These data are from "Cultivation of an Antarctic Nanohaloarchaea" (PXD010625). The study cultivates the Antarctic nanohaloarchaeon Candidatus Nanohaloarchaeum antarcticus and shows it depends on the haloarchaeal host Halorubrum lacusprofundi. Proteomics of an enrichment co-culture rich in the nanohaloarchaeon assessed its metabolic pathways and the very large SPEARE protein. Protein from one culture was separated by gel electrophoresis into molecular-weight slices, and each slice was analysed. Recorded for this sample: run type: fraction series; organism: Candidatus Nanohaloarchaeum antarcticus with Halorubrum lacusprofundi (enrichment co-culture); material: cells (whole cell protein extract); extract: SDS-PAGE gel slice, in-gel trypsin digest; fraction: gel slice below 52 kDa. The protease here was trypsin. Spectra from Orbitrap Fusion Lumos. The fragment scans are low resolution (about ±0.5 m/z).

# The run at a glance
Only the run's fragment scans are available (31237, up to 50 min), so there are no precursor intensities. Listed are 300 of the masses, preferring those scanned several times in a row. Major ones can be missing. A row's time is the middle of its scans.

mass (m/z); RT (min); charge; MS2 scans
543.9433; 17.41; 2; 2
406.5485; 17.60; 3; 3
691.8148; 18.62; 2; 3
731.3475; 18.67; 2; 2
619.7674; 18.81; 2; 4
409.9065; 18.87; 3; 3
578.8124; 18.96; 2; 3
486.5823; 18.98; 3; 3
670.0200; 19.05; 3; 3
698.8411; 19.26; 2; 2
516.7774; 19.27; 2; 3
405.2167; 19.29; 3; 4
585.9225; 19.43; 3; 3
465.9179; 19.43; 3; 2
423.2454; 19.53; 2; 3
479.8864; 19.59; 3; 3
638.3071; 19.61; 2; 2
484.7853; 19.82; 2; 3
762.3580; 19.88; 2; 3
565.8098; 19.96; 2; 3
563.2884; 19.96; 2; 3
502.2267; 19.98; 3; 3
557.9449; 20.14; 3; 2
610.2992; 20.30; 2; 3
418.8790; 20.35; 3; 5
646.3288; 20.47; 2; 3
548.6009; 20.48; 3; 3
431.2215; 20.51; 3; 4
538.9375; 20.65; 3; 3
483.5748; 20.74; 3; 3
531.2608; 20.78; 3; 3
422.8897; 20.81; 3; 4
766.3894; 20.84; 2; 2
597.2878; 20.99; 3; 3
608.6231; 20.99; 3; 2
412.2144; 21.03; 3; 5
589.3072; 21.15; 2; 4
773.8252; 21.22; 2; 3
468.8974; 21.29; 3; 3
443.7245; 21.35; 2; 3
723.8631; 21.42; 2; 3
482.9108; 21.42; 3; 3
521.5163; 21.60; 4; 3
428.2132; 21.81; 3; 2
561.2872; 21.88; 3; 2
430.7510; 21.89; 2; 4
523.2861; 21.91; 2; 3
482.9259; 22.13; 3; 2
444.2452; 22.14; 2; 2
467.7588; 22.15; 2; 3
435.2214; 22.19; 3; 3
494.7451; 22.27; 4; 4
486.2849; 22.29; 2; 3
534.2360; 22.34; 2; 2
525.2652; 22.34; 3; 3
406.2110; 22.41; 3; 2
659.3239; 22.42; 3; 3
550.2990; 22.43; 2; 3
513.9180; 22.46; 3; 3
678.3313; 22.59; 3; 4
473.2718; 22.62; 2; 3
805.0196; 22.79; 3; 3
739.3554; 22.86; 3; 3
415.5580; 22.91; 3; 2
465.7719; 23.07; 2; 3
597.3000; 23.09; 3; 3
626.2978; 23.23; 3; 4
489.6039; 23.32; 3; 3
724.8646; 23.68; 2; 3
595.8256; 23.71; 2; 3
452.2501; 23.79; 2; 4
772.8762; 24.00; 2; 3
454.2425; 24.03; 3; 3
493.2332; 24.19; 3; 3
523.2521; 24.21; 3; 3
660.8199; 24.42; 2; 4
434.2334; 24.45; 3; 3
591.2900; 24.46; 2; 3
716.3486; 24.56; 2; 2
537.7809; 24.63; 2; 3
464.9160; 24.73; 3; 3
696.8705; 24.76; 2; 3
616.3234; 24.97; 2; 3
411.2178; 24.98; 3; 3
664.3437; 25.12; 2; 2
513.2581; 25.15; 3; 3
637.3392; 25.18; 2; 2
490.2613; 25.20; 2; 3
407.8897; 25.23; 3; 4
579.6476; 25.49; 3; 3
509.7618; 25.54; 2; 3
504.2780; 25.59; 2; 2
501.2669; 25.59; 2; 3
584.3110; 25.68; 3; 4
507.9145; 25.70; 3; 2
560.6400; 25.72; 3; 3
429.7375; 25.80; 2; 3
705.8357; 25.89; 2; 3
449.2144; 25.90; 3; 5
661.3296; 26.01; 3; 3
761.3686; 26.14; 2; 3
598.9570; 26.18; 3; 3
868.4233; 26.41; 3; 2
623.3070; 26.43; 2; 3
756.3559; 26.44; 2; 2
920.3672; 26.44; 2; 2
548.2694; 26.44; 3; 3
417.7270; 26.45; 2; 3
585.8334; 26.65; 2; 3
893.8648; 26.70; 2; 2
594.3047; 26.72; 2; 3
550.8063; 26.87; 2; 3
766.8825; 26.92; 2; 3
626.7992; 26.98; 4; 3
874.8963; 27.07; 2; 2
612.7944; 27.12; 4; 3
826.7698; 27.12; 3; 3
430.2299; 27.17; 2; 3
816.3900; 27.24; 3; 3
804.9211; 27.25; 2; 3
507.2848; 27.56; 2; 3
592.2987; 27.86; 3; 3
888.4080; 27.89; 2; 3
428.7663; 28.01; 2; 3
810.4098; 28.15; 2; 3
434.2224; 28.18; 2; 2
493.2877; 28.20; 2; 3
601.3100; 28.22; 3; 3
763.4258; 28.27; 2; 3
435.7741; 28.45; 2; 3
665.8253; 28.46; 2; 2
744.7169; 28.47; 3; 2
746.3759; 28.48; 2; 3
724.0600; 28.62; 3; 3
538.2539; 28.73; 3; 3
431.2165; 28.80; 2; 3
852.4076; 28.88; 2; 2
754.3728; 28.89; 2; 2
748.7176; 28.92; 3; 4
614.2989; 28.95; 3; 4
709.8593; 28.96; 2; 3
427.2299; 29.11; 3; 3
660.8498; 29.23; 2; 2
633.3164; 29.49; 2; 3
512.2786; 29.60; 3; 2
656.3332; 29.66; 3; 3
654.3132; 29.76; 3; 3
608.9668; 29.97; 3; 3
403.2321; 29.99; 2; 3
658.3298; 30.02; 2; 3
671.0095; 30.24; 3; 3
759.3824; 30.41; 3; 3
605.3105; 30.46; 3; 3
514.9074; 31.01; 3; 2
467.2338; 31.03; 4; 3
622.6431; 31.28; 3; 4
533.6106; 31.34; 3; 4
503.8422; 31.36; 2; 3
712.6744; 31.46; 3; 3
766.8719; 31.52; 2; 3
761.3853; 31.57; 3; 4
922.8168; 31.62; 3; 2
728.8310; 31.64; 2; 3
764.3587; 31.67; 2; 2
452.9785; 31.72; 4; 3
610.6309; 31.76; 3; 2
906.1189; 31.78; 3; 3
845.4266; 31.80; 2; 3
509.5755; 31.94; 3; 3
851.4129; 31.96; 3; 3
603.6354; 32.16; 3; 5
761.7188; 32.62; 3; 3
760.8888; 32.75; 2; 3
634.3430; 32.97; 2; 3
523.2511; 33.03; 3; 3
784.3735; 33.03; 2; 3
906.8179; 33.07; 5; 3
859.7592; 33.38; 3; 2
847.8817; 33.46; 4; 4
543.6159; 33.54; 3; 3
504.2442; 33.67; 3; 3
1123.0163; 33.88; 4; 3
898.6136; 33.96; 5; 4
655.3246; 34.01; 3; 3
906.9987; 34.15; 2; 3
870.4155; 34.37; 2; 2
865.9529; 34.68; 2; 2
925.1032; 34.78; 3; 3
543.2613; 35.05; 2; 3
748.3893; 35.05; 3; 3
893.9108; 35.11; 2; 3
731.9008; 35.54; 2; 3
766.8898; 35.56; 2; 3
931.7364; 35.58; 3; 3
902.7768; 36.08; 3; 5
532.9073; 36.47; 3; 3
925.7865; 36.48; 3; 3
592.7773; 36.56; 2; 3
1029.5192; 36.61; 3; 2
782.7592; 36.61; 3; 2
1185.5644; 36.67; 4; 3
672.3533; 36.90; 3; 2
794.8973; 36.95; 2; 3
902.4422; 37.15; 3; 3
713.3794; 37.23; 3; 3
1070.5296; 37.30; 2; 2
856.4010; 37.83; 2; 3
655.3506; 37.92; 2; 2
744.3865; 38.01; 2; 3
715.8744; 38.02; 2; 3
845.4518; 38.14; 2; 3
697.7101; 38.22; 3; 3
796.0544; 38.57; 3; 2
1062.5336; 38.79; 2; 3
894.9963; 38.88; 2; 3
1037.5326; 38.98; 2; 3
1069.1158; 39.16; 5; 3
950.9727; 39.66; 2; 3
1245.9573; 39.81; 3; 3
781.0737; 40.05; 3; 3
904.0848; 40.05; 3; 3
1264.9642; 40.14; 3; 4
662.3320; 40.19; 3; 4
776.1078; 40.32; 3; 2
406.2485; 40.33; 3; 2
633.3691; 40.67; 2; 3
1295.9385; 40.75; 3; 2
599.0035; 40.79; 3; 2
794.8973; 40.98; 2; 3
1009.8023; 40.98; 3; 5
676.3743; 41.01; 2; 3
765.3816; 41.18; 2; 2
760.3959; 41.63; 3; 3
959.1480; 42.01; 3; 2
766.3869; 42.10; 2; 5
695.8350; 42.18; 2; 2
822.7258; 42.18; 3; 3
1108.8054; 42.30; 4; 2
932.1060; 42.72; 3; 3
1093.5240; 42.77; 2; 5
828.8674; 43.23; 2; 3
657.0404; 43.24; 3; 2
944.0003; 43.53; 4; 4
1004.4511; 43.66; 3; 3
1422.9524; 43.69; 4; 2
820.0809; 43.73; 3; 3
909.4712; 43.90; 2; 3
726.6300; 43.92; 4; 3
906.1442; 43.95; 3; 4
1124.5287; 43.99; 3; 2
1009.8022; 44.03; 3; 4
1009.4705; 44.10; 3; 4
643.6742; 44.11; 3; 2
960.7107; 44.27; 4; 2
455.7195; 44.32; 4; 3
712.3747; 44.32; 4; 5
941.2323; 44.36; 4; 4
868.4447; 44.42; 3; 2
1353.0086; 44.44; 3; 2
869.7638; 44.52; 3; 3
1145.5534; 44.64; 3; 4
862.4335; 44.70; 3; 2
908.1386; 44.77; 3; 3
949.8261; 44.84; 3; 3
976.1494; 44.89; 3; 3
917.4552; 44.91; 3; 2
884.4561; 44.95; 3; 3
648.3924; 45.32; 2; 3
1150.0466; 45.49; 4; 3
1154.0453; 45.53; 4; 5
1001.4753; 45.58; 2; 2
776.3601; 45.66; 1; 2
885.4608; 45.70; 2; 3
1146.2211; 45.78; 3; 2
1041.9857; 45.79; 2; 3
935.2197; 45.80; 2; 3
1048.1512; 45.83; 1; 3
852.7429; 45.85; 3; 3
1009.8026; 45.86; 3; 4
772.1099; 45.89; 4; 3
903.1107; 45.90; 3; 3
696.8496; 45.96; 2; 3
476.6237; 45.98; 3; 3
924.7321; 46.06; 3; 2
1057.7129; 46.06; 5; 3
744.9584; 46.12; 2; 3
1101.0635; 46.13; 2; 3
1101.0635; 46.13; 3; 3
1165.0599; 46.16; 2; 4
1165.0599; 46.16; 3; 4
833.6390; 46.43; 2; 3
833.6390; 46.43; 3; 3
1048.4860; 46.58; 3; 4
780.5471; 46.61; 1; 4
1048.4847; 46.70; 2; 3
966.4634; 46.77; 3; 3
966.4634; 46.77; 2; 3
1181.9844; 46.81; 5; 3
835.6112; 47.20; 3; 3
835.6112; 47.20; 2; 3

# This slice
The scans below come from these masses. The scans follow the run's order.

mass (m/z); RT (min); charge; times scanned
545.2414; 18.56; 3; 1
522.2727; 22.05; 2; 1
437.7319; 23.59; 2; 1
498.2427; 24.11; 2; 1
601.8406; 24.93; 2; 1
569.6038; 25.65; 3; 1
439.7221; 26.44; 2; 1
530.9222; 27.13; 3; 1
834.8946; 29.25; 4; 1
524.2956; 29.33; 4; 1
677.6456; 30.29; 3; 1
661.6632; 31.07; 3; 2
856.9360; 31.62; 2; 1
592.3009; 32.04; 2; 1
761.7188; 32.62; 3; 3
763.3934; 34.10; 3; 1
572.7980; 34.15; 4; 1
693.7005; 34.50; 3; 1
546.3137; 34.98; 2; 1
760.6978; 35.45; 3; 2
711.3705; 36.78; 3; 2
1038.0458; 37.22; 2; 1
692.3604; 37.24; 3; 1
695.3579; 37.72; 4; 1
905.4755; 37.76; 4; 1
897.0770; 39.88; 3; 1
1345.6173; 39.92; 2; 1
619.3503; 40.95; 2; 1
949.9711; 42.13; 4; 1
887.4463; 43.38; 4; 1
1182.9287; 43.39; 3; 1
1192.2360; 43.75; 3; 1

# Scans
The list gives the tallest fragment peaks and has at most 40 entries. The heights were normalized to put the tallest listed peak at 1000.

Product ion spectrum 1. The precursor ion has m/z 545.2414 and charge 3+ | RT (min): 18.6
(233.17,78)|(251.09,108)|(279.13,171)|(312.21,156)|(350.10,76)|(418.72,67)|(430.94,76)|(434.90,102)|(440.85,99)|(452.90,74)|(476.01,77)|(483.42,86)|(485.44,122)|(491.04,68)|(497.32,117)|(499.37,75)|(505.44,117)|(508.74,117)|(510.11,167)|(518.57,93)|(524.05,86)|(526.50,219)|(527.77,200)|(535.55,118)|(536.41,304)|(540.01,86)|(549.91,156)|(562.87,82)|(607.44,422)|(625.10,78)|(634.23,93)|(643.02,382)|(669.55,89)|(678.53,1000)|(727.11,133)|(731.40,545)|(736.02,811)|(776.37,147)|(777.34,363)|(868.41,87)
Shortlist:
1. YDAADETHPHGHQR | 99%
Assignments: 497.32 [y4]; 731.40 [y6]; 868.41 [y7]; 434.90 [y7++]; 485.44 [y8++]; 549.91 [y9++]; 607.44 [y10++]; 643.02 [y11++]; 678.53 [y12++]; 736.02 [y13++]; 491.04 [y13+++]; 279.13 [b2]; 350.10 [b3]; 536.41 [b5]; 251.09 [a2]

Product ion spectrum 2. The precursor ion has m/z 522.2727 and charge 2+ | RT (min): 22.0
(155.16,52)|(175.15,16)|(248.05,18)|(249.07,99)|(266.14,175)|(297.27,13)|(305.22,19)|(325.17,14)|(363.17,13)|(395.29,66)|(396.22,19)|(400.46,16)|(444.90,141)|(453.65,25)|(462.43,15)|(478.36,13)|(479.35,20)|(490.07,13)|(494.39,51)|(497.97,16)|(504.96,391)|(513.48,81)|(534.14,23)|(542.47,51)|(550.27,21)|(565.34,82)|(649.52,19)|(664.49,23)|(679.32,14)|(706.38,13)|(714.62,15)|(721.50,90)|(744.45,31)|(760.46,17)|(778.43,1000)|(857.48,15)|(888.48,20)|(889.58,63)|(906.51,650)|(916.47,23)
Shortlist:
1. HQGGVAVGYR | 99%
Assignments: 175.15 [y1]; 395.29 [y3]; 494.39 [y4]; 565.34 [y5]; 664.49 [y6]; 721.50 [y7]; 778.43 [y8]; 906.51 [y9]; 266.14 [b2]; 479.35 [b5]; 550.27 [b6]; 889.58 [y9-NH3]; 249.07 [b2-NH3]; 513.48 [p-H2O++]; 396.22 [y3 isotope]

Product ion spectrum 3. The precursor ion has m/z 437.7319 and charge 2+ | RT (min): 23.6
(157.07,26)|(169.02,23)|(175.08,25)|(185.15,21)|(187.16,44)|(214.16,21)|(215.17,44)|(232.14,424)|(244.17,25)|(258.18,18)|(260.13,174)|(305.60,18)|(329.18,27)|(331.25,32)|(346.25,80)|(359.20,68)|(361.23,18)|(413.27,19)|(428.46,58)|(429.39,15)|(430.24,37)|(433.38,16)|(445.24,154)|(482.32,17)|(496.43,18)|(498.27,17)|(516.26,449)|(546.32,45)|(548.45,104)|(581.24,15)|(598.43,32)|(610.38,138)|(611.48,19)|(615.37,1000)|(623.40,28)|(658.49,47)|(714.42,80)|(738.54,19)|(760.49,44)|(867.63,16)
Shortlist:
1. C[Carbamidomethyl]VVAVGNR | 99%
Assignments: 175.08 [y1]; 346.25 [y3]; 445.24 [y4]; 516.26 [y5]; 615.37 [y6]; 714.42 [y7]; 260.13 [b2]; 359.20 [b3]; 430.24 [b4]; 157.07 [y1-H2O]; 329.18 [y3-NH3]; 598.43 [y6-NH3]; 232.14 [a2]; 331.25 [a3]

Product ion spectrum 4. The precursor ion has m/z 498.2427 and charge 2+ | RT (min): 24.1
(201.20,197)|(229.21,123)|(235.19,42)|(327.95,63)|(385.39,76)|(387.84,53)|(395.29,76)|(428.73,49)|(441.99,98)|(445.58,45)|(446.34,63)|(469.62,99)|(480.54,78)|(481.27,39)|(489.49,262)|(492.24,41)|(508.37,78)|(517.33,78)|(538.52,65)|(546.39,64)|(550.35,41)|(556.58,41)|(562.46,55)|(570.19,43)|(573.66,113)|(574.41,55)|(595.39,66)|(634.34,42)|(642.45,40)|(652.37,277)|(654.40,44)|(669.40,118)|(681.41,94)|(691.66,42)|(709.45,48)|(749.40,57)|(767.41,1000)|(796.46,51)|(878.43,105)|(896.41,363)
Shortlist:
1. VEDGSLYGR | 99%
Assignments: 395.29 [y3]; 508.37 [y4]; 595.39 [y5]; 652.37 [y6]; 767.41 [y7]; 896.41 [y8]; 229.21 [b2]; 634.34 [y6-H2O]; 749.40 [y7-H2O]; 878.43 [y8-H2O]; 201.20 [a2]; 489.49 [p-H2O++]

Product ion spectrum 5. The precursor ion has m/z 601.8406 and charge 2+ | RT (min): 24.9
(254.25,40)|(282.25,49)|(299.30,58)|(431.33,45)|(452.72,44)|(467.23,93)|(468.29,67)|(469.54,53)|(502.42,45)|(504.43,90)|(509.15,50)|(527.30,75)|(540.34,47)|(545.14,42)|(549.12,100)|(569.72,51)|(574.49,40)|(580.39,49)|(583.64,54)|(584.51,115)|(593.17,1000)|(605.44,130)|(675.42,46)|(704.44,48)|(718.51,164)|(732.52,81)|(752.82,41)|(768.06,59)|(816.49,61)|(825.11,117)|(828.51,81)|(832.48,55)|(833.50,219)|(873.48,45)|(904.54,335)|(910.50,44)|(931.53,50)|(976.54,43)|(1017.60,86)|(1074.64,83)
Shortlist:
1. QGIADLTTQKK | 99%
Assignments: 504.43 [y4]; 605.44 [y5]; 718.51 [y6]; 833.50 [y7]; 904.54 [y8]; 452.72 [y8++]; 1017.60 [y9]; 1074.64 [y10]; 299.30 [b3]; 816.49 [y7-NH3]; 282.25 [b3-NH3]; 467.23 [b5-H2O]; 580.39 [b6-H2O]; 910.50 [b9-H2O]; 593.17 [p-H2O++]

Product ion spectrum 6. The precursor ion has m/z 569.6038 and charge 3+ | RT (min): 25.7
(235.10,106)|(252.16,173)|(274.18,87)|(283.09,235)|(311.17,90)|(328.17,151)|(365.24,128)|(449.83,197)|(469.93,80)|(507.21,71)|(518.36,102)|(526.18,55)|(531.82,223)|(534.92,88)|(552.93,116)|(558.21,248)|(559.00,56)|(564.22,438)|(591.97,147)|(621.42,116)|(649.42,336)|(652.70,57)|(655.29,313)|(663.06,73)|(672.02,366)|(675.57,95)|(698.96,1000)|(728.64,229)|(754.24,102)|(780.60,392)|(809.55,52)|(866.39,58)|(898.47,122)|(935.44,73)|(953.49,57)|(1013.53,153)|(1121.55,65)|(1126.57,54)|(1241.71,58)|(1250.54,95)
Shortlist:
1. NHITDLDGSVHDEVR | 90%
Assignments: 274.18 [y2]; 518.36 [y4]; 655.29 [y5]; 328.17 [y5++]; 898.47 [y8]; 449.83 [y8++]; 1013.53 [y9]; 507.21 [y9++]; 1126.57 [y10]; 1241.71 [y11]; 621.42 [y11++]; 672.02 [y12++]; 728.64 [y13++]; 531.82 [y14+++]; 252.16 [b2]; 365.24 [b3]; 809.55 [b7]; 866.39 [b8]; 953.49 [b9]; 652.70 [b12++]; 663.06 [y12-H2O++]; 235.10 [b2-NH3]; 935.44 [b9-H2O]

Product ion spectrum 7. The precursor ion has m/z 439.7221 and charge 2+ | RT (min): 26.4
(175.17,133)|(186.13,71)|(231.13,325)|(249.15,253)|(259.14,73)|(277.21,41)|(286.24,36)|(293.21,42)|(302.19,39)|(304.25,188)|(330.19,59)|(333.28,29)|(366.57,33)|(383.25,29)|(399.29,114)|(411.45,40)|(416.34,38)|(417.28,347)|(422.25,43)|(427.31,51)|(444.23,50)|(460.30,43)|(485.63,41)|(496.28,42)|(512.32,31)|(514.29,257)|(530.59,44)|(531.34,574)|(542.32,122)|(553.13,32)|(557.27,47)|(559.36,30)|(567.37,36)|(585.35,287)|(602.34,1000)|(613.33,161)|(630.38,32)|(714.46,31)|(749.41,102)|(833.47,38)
Shortlist:
1. EFANLER | 98%
Assignments: 175.17 [y1]; 304.25 [y2]; 417.28 [y3]; 531.34 [y4]; 602.34 [y5]; 749.41 [y6]; 277.21 [b2]; 286.24 [y2-H2O]; 399.29 [y3-H2O]; 514.29 [y4-NH3]; 585.35 [y5-NH3]; 259.14 [b2-H2O]; 330.19 [b3-H2O]; 444.23 [b4-H2O]; 557.27 [b5-H2O]; 249.15 [a2]

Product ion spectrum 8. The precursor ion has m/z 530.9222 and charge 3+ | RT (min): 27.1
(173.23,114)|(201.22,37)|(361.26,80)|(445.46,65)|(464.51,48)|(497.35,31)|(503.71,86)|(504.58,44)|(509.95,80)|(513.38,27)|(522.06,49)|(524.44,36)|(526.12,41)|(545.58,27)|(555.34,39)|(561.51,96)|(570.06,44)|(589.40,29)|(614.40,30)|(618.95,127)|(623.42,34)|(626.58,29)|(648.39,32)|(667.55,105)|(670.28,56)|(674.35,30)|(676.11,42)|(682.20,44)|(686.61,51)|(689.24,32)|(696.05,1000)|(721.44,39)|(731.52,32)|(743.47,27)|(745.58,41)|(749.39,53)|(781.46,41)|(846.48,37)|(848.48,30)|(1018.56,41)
Shortlist:
1. TVGPDDAVDFREGGR | 95%
Assignments: 721.44 [y6]; 361.26 [y6++]; 503.71 [y9++]; 561.51 [y10++]; 618.95 [y11++]; 667.55 [y12++]; 696.05 [y13++]; 745.58 [y14++]; 201.22 [b2]; 173.23 [a2]

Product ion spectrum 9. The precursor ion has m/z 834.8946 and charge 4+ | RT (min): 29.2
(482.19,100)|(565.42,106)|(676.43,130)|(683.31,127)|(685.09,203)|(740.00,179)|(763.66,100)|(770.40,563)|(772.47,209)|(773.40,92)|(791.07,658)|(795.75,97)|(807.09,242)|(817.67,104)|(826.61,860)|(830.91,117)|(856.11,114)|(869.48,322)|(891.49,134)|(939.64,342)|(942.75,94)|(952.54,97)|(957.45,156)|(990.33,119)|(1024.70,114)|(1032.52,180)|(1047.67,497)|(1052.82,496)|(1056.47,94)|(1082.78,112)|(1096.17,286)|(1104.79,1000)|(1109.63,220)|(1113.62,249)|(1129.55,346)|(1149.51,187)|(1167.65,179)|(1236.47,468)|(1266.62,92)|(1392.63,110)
Shortlist:
1. VTDRDGRLTVGPTPDAPETDNPYVSYNC[Carbamidomethyl]AR | 90%
Assignments: 683.31 [y5]; 770.40 [y6]; 869.48 [y7]; 1032.52 [y8]; 1129.55 [y9]; 565.42 [y9++]; 1113.62 [b10]; 685.09 [b13++]; 791.07 [b15++]; 826.61 [b16++]; 939.64 [b18++]; 990.33 [b19++]; 1047.67 [b20++]; 1104.79 [b21++]; 772.47 [a7]; 817.67 [b16-H2O++ or b23-H2O+++]

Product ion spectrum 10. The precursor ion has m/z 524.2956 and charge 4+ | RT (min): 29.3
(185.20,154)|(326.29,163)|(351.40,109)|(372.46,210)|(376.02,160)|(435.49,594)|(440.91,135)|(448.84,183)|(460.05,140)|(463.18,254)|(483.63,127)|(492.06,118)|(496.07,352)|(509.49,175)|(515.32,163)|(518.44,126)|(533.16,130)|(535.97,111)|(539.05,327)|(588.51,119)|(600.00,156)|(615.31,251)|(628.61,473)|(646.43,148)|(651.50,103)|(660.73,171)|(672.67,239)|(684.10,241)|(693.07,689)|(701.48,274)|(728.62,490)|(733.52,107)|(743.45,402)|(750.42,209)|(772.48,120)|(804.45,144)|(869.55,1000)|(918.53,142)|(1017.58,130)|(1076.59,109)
Shortlist:
1. LHERDVPAVPVHPLSLSAR isolated at M+1 | 99%
Assignments: 533.16 [y5]; 646.43 [y6]; 743.45 [y7]; 440.91 [y8++]; 1076.59 [y10]; 539.05 [y10++]; 588.51 [y11++]; 672.67 [y13++]; 448.84 [y13+++]; 651.50 [b5]; 326.29 [b5++]; 750.42 [b6]; 376.02 [b6++]; 918.53 [b8]; 460.05 [b8++]; 1017.58 [b9]; 509.49 [b9++]; 483.63 [b13+++]; 518.44 [b4-H2O]; 372.46 [y7++ or b10+++]

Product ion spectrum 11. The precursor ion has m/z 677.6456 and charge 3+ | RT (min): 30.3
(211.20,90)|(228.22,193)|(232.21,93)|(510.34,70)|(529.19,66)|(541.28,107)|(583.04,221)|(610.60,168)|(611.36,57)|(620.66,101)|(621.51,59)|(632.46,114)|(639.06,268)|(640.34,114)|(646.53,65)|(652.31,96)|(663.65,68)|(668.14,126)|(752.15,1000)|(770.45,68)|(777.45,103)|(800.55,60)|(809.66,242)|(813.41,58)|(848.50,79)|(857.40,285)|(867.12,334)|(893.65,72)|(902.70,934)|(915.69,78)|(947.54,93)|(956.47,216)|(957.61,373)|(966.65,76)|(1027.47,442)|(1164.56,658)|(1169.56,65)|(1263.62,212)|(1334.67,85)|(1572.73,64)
Shortlist:
1. VQADDPAAVHAVSEMYDGR | 99%
Assignments: 232.21 [y2]; 510.34 [y4]; 770.45 [y6]; 857.40 [y7]; 956.47 [y8]; 1027.47 [y9]; 1164.56 [y10]; 583.04 [y10++]; 1263.62 [y11]; 632.46 [y11++]; 1334.67 [y12]; 668.14 [y12++]; 752.15 [y14++]; 809.66 [y15++]; 867.12 [y16++]; 902.70 [y17++]; 966.65 [y18++]; 228.22 [b2]; 529.19 [b5]; 800.55 [y15-H2O++]; 893.65 [y17-H2O++]; 957.61 [y18-H2O++]; 211.20 [b2-NH3]; 639.06 [y18-H2O+++ or y18-NH3+++]

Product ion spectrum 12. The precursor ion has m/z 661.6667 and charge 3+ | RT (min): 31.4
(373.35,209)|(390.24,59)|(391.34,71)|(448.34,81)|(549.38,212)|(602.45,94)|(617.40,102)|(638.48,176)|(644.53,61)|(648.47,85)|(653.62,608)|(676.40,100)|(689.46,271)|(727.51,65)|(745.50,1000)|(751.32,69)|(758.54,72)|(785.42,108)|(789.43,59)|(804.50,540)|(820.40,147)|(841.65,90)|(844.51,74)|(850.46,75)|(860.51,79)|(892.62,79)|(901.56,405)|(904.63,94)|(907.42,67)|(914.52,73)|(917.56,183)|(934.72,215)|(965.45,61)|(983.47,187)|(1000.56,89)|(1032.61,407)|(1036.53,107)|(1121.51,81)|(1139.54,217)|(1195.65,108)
Shortlist:
1. MTKEQSDYVGVPVTGPFK | 99%
Assignments: 391.34 [y3]; 448.34 [y4]; 549.38 [y5]; 648.47 [y6]; 745.50 [y7]; 844.51 [y8]; 901.56 [y9]; 1000.56 [y10]; 820.40 [b7]; 983.47 [b8]; 1139.54 [b10]; 727.51 [y7-H2O]; 917.56 [y17-H2O++]; 965.45 [b8-H2O]; 1121.51 [b10-H2O]; 373.35 [y7++ or y3-H2O]

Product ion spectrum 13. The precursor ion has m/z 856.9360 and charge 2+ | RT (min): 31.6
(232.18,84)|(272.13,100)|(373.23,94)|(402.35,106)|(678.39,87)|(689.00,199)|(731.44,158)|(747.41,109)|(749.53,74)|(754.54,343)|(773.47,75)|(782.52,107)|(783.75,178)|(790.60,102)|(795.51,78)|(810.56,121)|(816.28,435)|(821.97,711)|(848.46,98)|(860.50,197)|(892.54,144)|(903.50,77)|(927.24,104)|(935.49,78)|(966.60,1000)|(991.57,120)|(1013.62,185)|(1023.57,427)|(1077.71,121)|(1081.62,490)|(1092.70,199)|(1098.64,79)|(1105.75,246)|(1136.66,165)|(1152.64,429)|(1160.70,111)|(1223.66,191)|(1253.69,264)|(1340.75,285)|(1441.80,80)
Shortlist:
1. AEATSTADPDPAAIAALK | 90%
Assignments: 402.35 [y4]; 754.54 [y8]; 966.60 [y10]; 1081.62 [y11]; 1152.64 [y12]; 1253.69 [y13]; 1340.75 [y14]; 1441.80 [y15]; 272.13 [b3]; 373.23 [b4]; 747.41 [b8]

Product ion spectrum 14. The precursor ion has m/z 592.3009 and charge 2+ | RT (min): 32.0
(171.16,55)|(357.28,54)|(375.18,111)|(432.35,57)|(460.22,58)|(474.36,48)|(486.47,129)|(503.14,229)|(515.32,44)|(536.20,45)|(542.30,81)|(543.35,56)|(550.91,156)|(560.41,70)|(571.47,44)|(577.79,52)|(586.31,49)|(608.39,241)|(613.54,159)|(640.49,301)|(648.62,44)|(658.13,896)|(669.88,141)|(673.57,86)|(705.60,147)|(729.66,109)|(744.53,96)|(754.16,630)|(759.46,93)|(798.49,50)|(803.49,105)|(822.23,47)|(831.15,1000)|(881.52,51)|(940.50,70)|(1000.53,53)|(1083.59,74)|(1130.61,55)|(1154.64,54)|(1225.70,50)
Shortlist: unknown

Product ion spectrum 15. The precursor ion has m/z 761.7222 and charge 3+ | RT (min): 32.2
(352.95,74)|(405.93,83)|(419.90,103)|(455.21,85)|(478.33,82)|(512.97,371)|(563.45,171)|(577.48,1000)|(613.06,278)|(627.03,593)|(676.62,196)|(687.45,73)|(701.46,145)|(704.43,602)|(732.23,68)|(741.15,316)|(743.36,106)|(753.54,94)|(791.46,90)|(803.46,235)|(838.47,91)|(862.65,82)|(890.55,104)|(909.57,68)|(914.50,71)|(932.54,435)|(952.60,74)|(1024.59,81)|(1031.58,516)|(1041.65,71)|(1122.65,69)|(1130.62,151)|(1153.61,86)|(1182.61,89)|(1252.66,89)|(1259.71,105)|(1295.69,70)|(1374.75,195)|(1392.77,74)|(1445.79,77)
Shortlist:
1. TRVWASHADEVVEVPEGFVR | 99%
Assignments: 478.33 [y4]; 704.43 [y6]; 352.95 [y6++]; 803.46 [y7]; 932.54 [y8]; 1031.58 [y9]; 1130.62 [y10]; 1259.71 [y11]; 1374.75 [y12]; 1445.79 [y13]; 701.46 [b6]; 838.47 [b7]; 419.90 [b7++]; 909.57 [b8]; 455.21 [b8++]; 1024.59 [b9]; 512.97 [b9++]; 1153.61 [b10]; 577.48 [b10++]; 1252.66 [b11]; 627.03 [b11++]; 676.62 [b12++]; 741.15 [b13++]; 687.45 [y6-NH3]; 914.50 [y8-H2O]

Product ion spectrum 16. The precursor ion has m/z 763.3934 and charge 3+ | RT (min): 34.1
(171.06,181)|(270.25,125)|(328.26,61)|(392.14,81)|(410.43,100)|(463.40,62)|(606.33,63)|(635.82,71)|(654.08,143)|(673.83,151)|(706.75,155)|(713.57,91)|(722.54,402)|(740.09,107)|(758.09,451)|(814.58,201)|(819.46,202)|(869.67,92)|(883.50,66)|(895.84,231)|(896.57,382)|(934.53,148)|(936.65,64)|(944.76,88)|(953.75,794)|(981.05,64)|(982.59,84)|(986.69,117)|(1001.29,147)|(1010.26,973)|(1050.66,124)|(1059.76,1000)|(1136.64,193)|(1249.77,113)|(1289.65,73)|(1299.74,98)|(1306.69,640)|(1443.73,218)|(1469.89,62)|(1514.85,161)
Shortlist:
1. AVVLDYLAHGLSDDGRPQYAK | 99%
Assignments: 606.33 [y5]; 819.46 [y7]; 410.43 [y7++]; 934.53 [y8]; 1136.64 [y10]; 1249.77 [y11]; 1306.69 [y12]; 654.08 [y12++]; 1443.73 [y13]; 722.54 [y13++]; 1514.85 [y14]; 758.09 [y14++]; 814.58 [y15++]; 895.84 [y16++]; 953.75 [y17++]; 1010.26 [y18++]; 673.83 [y18+++]; 1059.76 [y19++]; 706.75 [y19+++]; 740.09 [y20+++]; 171.06 [b2]; 270.25 [b3]; 982.59 [b9]; 1469.89 [b14]; 1289.65 [y12-NH3]; 713.57 [y13-H2O++]; 1001.29 [y18-H2O++]; 1050.66 [y19-H2O++]

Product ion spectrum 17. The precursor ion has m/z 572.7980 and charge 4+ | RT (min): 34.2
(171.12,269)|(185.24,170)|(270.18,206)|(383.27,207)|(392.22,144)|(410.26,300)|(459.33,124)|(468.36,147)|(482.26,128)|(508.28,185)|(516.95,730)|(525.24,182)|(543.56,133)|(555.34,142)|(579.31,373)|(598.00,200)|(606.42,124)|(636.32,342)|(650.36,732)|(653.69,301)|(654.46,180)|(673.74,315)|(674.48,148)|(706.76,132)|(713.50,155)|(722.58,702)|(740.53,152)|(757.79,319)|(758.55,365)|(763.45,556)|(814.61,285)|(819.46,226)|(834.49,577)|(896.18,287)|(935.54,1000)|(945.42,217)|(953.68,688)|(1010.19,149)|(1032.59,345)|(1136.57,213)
The same neutral mass as scan 16, at another charge and at about the same time. Shared peaks include scan 16's y13++, y14++, y15++, y16++, y17++, y18++, y18+++ and y19+++.
Shortlist:
1. AVVLDYLAHGLSDDGRPQYAK | 99%
Assignments: 606.42 [y5]; 819.46 [y7]; 410.26 [y7++]; 525.24 [y9++]; 1136.57 [y10]; 653.69 [y12++]; 722.58 [y13++]; 482.26 [y13+++]; 757.79 [y14++]; 814.61 [y15++]; 543.56 [y15+++]; 896.18 [y16++]; 598.00 [y16+++]; 953.68 [y17++]; 636.32 [y17+++]; 1010.19 [y18++]; 673.74 [y18+++]; 706.76 [y19+++]; 171.12 [b2]; 270.18 [b3]; 383.27 [b4]; 713.50 [y13-H2O++]; 945.42 [b18-H2O++ or y17-NH3++]

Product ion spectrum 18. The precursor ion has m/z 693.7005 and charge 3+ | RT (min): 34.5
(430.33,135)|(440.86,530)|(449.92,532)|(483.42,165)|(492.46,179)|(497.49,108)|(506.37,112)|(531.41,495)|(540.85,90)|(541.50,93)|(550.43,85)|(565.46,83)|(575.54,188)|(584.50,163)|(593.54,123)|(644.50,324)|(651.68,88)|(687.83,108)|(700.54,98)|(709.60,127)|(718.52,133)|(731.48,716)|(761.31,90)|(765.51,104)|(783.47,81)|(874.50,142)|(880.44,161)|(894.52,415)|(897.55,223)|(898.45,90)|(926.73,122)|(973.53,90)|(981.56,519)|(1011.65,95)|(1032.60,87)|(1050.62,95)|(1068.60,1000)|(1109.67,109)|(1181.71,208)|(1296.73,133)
Shortlist: not identified

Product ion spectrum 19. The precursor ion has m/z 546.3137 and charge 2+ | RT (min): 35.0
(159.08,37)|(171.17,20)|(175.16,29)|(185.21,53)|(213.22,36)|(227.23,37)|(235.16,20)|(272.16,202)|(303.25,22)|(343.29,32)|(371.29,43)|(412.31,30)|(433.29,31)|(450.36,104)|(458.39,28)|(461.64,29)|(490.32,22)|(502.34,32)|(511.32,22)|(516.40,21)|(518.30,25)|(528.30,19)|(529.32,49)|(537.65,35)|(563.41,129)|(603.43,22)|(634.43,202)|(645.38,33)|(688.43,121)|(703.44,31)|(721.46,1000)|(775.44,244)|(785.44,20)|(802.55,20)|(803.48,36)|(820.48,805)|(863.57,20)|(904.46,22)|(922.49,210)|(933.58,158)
Shortlist:
1. SAIVSALFQR | 99%
Assignments: 175.16 [y1]; 303.25 [y2]; 450.36 [y3]; 563.41 [y4]; 634.43 [y5]; 721.46 [y6]; 820.48 [y7]; 933.58 [y8]; 159.08 [b2]; 272.16 [b3]; 371.29 [b4]; 458.39 [b5]; 529.32 [b6]; 433.29 [y3-NH3]; 703.44 [y6-H2O]; 802.55 [y7-H2O]; 803.48 [y7-NH3]; 511.32 [b6-H2O]; 343.29 [a4]

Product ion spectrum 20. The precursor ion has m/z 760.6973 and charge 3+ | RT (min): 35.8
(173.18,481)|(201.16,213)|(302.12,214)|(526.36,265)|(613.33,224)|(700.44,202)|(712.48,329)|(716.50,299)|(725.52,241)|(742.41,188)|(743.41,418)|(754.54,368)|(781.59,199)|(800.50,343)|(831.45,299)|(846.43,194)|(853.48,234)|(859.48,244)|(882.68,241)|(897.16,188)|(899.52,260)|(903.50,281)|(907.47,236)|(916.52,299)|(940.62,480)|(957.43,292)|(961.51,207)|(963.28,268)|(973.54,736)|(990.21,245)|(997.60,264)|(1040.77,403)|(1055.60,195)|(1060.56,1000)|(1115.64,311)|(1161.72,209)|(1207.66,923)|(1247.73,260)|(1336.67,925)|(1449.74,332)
Shortlist:
1. SITVDGEEIEFSGGFADLHTR | 99%
Assignments: 526.36 [y4]; 712.48 [y6]; 859.48 [y7]; 916.52 [y8]; 973.54 [y9]; 1060.56 [y10]; 1207.66 [y11]; 1336.67 [y12]; 1449.74 [y13]; 725.52 [y13++]; 940.62 [y17++]; 990.21 [y18++]; 1040.77 [y19++]; 201.16 [b2]; 302.12 [b3]; 831.45 [b8]; 899.52 [y8-NH3]; 716.50 [y13-H2O++]; 1055.60 [b10-H2O]; 173.18 [a2]

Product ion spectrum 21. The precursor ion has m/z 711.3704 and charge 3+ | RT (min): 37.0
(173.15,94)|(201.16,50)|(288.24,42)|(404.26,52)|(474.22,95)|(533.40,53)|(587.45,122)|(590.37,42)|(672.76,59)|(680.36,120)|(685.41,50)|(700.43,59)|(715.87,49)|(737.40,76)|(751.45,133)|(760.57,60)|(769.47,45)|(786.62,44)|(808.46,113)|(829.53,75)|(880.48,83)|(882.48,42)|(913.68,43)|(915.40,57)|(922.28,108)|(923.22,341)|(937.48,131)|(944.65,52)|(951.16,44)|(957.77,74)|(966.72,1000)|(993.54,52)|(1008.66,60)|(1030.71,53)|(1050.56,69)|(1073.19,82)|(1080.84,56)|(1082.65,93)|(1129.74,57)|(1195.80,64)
Shortlist:
1. TVSPLDREAIIE[Carbamidomethyl]AFEATGR | 65%
2. TVSPLDREAIIEAFE[Carbamidomethyl]ATGR | 5%
3. other | 30%
The site of the modification is ambiguous.
Assignments, assuming the first: 404.26 [y4]; 533.40 [y5]; 680.36 [y6]; 751.45 [y7]; 937.48 [y8]; 1050.56 [y9]; 760.57 [y13++]; 923.22 [y16++]; 966.72 [y17++]; 201.16 [b2]; 288.24 [b3]; 769.47 [b7]; 1082.65 [b10]; 1195.80 [b11]; 951.16 [b17++]; 880.48 [b8-H2O]; 173.15 [a2]

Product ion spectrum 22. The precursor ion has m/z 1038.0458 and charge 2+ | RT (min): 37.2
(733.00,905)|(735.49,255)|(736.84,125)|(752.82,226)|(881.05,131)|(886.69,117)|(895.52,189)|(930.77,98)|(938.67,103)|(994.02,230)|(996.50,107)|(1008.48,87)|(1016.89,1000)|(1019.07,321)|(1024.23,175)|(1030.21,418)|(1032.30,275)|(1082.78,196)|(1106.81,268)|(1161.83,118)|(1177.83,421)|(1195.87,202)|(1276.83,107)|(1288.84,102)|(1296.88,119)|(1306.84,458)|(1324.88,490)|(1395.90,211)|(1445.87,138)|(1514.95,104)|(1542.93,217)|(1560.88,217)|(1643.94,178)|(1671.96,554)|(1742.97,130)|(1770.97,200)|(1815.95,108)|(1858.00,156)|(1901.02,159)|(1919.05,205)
Shortlist:
1. TVSPLDREAIIEAFEATGR | 99%
Assignments: 1106.81 [y10]; 1177.83 [y11]; 1306.84 [y12]; 1082.78 [b10]; 1195.87 [b11]; 1324.88 [b12]; 1395.90 [b13]; 1542.93 [b14]; 1671.96 [b15]; 1742.97 [b16]; 1901.02 [b18]; 1288.84 [y12-H2O]; 1445.87 [y13-NH3]; 1560.88 [y14-NH3]; 1770.97 [y16-NH3]; 1858.00 [y17-NH3]; 1296.88 [a12]; 1514.95 [a14]

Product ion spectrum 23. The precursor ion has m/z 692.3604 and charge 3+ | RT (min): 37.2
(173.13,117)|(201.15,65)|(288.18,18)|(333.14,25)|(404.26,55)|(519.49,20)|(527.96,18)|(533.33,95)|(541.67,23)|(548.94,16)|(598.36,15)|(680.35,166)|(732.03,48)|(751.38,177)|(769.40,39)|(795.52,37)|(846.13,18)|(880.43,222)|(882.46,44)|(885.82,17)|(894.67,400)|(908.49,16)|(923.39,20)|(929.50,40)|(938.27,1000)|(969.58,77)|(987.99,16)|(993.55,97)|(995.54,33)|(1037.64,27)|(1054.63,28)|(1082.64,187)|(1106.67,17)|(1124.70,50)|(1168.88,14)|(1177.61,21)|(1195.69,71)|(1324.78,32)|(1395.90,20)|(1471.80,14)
Same neutral mass as scan 22, at another charge and at about the same time. The peaks in common include scan 22's b10, b11, b12, y10 and y11.
Shortlist:
1. TVSPLDREAIIEAFEATGR | 99%
Assignments: 333.14 [y3]; 404.26 [y4]; 533.33 [y5]; 680.35 [y6]; 751.38 [y7]; 880.43 [y8]; 993.55 [y9]; 1106.67 [y10]; 1177.61 [y11]; 732.03 [y13++]; 894.67 [y16++]; 938.27 [y17++]; 201.15 [b2]; 288.18 [b3]; 769.40 [b7]; 969.58 [b9]; 1082.64 [b10]; 541.67 [b10++]; 1195.69 [b11]; 1324.78 [b12]; 173.13 [a2]; 1054.63 [a10]

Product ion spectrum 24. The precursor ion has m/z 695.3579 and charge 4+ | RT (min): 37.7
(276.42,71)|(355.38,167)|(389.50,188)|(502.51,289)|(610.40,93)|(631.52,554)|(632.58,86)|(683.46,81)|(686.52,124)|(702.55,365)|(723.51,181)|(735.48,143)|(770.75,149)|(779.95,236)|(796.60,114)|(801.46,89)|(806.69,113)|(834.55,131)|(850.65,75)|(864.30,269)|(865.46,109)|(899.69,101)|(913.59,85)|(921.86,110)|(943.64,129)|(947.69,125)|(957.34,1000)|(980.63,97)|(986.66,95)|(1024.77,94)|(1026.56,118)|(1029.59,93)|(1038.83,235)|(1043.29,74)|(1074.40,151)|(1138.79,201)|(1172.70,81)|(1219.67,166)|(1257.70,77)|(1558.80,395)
Shortlist:
1. STIDIAVLDHDAHGIPAADYAEILTR isolated at M+1 | 90%
Assignments: 276.42 [y2]; 389.50 [y3]; 502.51 [y4]; 631.52 [y5]; 702.55 [y6]; 980.63 [y8]; 1219.67 [y11]; 610.40 [y11++]; 723.51 [b14++]; 1558.80 [b15]; 779.95 [b15++]; 899.69 [b18++]; 957.34 [b19++]; 1038.83 [b20++]; 1074.40 [b21++]; 1138.79 [b22++]; 1029.59 [b20-H2O++]; 632.58 [y5 isotope]

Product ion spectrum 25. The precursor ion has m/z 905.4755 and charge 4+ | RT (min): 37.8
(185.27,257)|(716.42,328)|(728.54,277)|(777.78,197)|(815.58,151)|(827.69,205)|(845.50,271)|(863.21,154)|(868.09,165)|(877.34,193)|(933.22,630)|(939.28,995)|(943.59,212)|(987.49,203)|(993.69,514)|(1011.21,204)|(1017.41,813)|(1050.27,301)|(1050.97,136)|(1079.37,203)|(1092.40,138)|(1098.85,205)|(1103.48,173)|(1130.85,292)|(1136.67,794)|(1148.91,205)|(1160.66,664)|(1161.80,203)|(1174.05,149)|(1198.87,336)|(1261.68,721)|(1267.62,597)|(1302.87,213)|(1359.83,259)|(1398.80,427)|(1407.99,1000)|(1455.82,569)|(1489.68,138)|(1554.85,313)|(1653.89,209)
Shortlist:
1. VLDGSVAYPLAHTNTDVLVVVGHTGC[Carbamidomethyl]GAVGAALSAAR | 99%
Assignments: 716.42 [y8]; 815.58 [y9]; 943.59 [y11]; 1103.48 [y12]; 1160.66 [y13]; 1261.68 [y14]; 1398.80 [y15]; 1455.82 [y16]; 728.54 [y16++]; 1554.85 [y17]; 1653.89 [y18]; 827.69 [y18++]; 1198.87 [y25++]; 1267.62 [y26++]; 845.50 [y26+++]; 1302.87 [y27++]; 1407.99 [y29++]; 939.28 [y29+++]; 1489.68 [y30++]; 1050.27 [y32+++]; 1079.37 [y33+++]; 1136.67 [y35+++]; 1174.05 [y36+++]; 868.09 [y19-H2O++]; 185.27 [a2]; 877.34 [y19++ or b17++]; 1161.80 [y13 isotope]

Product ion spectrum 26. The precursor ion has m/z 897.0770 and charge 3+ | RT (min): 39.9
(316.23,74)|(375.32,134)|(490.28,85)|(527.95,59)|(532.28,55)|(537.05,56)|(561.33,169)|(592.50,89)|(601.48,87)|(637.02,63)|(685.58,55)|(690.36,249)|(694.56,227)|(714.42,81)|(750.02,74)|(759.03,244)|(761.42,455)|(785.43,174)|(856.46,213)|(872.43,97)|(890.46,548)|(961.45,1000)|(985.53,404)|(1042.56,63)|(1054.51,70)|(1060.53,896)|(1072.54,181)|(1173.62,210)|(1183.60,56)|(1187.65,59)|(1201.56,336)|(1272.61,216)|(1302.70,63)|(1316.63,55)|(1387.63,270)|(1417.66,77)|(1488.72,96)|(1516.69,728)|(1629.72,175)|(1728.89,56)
Shortlist:
1. AEDIREAAESEADEIVAEAEADAER | 99%
Assignments: 375.32 [y3]; 490.28 [y4]; 561.33 [y5]; 690.36 [y6]; 761.42 [y7]; 890.46 [y8]; 961.45 [y9]; 1060.53 [y10]; 1173.62 [y11]; 1302.70 [y12]; 1417.66 [y13]; 1488.72 [y14]; 1187.65 [y22++]; 316.23 [b3]; 714.42 [b6]; 785.43 [b7]; 856.46 [b8]; 985.53 [b9]; 1072.54 [b10]; 537.05 [b10++]; 1201.56 [b11]; 601.48 [b11++]; 1272.61 [b12]; 637.02 [b12++]; 1387.63 [b13]; 694.56 [b13++]; 1516.69 [b14]; 759.03 [b14++]; 1629.72 [b15]; 1728.89 [b16]; 872.43 [y8-H2O]; 1042.56 [y10-H2O]; 1054.51 [b10-H2O]; 1183.60 [b11-H2O]; 592.50 [b11-H2O++]; 685.58 [b13-H2O++]; 750.02 [b14-H2O++]

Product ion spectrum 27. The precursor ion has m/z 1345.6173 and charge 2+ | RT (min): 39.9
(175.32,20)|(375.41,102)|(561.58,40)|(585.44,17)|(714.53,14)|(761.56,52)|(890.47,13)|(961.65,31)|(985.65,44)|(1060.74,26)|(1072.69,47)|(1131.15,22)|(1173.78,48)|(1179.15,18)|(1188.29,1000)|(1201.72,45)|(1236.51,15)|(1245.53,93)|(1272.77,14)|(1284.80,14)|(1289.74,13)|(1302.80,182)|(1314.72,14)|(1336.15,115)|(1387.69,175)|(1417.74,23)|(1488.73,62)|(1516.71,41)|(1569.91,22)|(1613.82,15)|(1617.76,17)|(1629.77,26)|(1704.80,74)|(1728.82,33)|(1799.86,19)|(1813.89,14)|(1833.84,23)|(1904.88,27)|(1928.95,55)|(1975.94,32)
Shortlist:
1. AEDIREAAESEADEIVAEAEADAER isolated at M+1 | 90%
Assignments: 175.32 [y1]; 375.41 [y3]; 561.58 [y5]; 761.56 [y7]; 890.47 [y8]; 961.65 [y9]; 1060.74 [y10]; 1302.80 [y12]; 1417.74 [y13]; 1704.80 [y16]; 1833.84 [y17]; 1904.88 [y18]; 1975.94 [y19]; 1131.15 [y21++]; 1245.53 [y23++]; 585.44 [b5]; 714.53 [b6]; 985.65 [b9]; 1072.69 [b10]; 1201.72 [b11]; 1272.77 [b12]; 1387.69 [b13]; 1516.71 [b14]; 1629.77 [b15]; 1728.82 [b16]; 1799.86 [b17]; 1928.95 [b18]; 1284.80 [y12-H2O]; 1336.15 [p-H2O++]

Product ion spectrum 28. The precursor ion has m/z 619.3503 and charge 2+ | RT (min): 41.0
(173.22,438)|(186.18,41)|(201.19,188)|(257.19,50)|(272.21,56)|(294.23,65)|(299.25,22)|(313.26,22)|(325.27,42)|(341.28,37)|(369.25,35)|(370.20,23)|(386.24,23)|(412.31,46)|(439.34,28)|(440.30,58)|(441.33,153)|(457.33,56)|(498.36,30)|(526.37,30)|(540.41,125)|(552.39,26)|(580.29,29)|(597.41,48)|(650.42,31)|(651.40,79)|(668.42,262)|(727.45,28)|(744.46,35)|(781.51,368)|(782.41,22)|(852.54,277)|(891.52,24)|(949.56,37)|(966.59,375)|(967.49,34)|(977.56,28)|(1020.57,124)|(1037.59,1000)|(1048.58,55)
Shortlist:
1. SIANAIQVFFK | 99%
Assignments: 294.23 [y2]; 441.33 [y3]; 540.41 [y4]; 668.42 [y5]; 781.51 [y6]; 852.54 [y7]; 966.59 [y8]; 1037.59 [y9]; 201.19 [b2]; 272.21 [b3]; 386.24 [b4]; 457.33 [b5]; 650.42 [y5-H2O]; 651.40 [y5-NH3]; 949.56 [y8-NH3]; 1020.57 [y9-NH3]; 369.25 [b4-NH3]; 439.34 [b5-H2O]; 440.30 [b5-NH3]; 552.39 [b6-H2O]; 173.22 [a2]; 782.41 [y6 isotope]; 967.49 [y8 isotope]

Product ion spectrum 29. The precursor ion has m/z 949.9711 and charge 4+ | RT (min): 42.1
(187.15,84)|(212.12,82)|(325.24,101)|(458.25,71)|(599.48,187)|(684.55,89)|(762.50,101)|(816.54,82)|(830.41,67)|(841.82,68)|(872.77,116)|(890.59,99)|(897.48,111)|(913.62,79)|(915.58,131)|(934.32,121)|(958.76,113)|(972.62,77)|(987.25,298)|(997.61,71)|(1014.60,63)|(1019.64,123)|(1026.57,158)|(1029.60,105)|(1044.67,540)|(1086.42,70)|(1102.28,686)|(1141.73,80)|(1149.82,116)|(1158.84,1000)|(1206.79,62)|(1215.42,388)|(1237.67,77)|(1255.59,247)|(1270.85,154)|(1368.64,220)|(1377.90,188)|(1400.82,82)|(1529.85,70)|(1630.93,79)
Shortlist:
1. TIGADVDGWEPNLILDDGGDLTEMLHEKYPEILK | 99%
Assignments: 599.48 [y5]; 762.50 [y6]; 890.59 [y7]; 1019.64 [y8]; 1400.82 [y11]; 1529.85 [y12]; 1630.93 [y13]; 872.77 [y14++]; 958.76 [y16++]; 987.25 [y17++]; 1044.67 [y18++]; 1102.28 [y19++]; 1158.84 [y20++]; 1215.42 [y21++]; 458.25 [b5]; 915.58 [b9]; 1141.73 [b11]; 1255.59 [b12]; 1368.64 [b13]; 1149.82 [y20-H2O++]; 325.24 [b4-H2O]; 897.48 [b9-H2O]; 1026.57 [b10-H2O]; 1237.67 [b12-H2O]; 187.15 [a2 or y3++]

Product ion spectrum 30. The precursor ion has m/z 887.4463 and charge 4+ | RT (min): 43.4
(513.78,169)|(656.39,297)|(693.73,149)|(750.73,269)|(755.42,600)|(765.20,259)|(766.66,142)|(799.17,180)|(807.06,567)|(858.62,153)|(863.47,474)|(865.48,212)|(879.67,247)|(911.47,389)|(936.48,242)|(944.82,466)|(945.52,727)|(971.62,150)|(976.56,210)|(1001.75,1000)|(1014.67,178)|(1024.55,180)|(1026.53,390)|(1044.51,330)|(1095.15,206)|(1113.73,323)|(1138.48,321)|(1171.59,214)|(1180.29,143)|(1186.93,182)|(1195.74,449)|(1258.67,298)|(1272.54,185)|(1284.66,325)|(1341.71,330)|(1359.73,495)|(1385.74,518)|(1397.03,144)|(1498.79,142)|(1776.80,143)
Shortlist:
1. AREGELVMGTIDSWLIYNLTGNHITDVTNASR | 90%
Assignments: 863.47 [y8]; 976.56 [y9]; 1113.73 [y10]; 1284.66 [y12]; 1385.74 [y13]; 693.73 [y13++]; 1498.79 [y14]; 807.06 [y15++]; 944.82 [y17++]; 1001.75 [y18++]; 1138.48 [y20++]; 1195.74 [y21++]; 1397.03 [y25++]; 656.39 [b6]; 755.42 [b7]; 1044.51 [b10]; 1272.54 [b12]; 1359.73 [b13]; 879.67 [y16-H2O++]; 1026.53 [b10-H2O]; 513.78 [b10-H2O++]; 1341.71 [b13-H2O]

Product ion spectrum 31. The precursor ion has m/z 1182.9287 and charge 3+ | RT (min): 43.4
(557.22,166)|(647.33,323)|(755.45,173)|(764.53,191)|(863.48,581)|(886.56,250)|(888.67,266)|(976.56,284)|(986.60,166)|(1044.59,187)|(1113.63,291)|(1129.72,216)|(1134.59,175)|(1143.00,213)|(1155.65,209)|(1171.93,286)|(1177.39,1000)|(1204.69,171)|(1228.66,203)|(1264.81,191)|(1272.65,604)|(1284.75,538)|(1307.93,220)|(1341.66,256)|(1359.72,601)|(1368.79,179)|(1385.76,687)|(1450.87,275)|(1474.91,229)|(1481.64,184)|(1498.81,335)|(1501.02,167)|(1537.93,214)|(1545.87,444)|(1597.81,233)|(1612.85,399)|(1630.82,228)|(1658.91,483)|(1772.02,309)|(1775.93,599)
The same neutral mass as scan 30, in a different charge state and at about the same time. Shared peaks include that scan's b12, b13, y8, y9, y10, y12, y13 and y14.
Shortlist:
1. AREGELVMGTIDSWLIYNLTGNHITDVTNASR | 99%
Assignments: 647.33 [y6]; 863.48 [y8]; 976.56 [y9]; 1113.63 [y10]; 1284.75 [y12]; 1385.76 [y13]; 1498.81 [y14]; 1612.85 [y15]; 1775.93 [y16]; 888.67 [y16++]; 755.45 [b7]; 1044.59 [b10]; 1272.65 [b12]; 1359.72 [b13]; 1545.87 [b14]; 1658.91 [b15]; 1772.02 [b16]; 1450.87 [b26++]; 1368.79 [y13-NH3]; 1341.66 [b13-H2O]; 764.53 [b14-H2O++]; 1630.82 [a15]; 886.56 [b8 or b16++]

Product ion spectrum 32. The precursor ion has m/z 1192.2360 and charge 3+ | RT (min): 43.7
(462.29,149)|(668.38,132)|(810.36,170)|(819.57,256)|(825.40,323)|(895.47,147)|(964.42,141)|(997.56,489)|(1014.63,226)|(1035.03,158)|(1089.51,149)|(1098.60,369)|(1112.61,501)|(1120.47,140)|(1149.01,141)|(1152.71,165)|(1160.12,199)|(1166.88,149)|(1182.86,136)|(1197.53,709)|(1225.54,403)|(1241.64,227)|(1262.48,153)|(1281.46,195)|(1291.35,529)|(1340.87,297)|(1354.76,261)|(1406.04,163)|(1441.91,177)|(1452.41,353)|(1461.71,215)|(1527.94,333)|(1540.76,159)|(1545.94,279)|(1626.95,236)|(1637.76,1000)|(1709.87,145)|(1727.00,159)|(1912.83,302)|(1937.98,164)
Shortlist:
1. LNEEWGGLDILVHSVGFAPGEELDGDFTDVTSR | 90%
Assignments: 462.29 [y4]; 825.40 [y7]; 997.56 [y9]; 1112.61 [y10]; 1225.54 [y11]; 1354.76 [y12]; 1540.76 [y14]; 1637.76 [y15]; 819.57 [y15++]; 1912.83 [y18]; 1281.46 [y24++]; 1452.41 [y28++]; 1014.63 [b9]; 1937.98 [b18]; 1166.88 [b22-H2O++]

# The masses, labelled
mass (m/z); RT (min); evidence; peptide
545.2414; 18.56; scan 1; YDAADETHPHGHQR
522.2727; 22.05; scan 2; HQGGVAVGYR
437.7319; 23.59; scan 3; C[Carbamidomethyl]VVAVGNR
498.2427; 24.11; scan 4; VEDGSLYGR
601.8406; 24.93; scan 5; QGIADLTTQKK
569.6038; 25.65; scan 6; NHITDLDGSVHDEVR
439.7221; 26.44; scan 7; EFANLER
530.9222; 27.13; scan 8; TVGPDDAVDFREGGR
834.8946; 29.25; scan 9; VTDRDGRLTVGPTPDAPETDNPYVSYNC[Carbamidomethyl]AR
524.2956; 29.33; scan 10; LHERDVPAVPVHPLSLSAR isolated at M+1
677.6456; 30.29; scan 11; VQADDPAAVHAVSEMYDGR
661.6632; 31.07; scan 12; MTKEQSDYVGVPVTGPFK
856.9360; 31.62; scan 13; AEATSTADPDPAAIAALK
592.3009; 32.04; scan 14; not assigned
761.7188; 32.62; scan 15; TRVWASHADEVVEVPEGFVR
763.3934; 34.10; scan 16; AVVLDYLAHGLSDDGRPQYAK
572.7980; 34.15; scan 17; AVVLDYLAHGLSDDGRPQYAK
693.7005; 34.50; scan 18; not assigned
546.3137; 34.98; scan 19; SAIVSALFQR
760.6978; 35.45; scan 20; SITVDGEEIEFSGGFADLHTR
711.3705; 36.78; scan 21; TVSPLDREAIIE[Carbamidomethyl]AFEATGR (uncertain)
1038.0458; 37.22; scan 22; TVSPLDREAIIEAFEATGR
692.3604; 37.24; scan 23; TVSPLDREAIIEAFEATGR
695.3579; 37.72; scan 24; STIDIAVLDHDAHGIPAADYAEILTR isolated at M+1
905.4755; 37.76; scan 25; VLDGSVAYPLAHTNTDVLVVVGHTGC[Carbamidomethyl]GAVGAALSAAR
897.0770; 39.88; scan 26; AEDIREAAESEADEIVAEAEADAER
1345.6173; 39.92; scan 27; AEDIREAAESEADEIVAEAEADAER isolated at M+1
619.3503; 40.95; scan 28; SIANAIQVFFK
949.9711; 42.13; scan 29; TIGADVDGWEPNLILDDGGDLTEMLHEKYPEILK
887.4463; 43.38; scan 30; AREGELVMGTIDSWLIYNLTGNHITDVTNASR
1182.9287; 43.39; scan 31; AREGELVMGTIDSWLIYNLTGNHITDVTNASR
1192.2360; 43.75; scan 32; LNEEWGGLDILVHSVGFAPGEELDGDFTDVTSR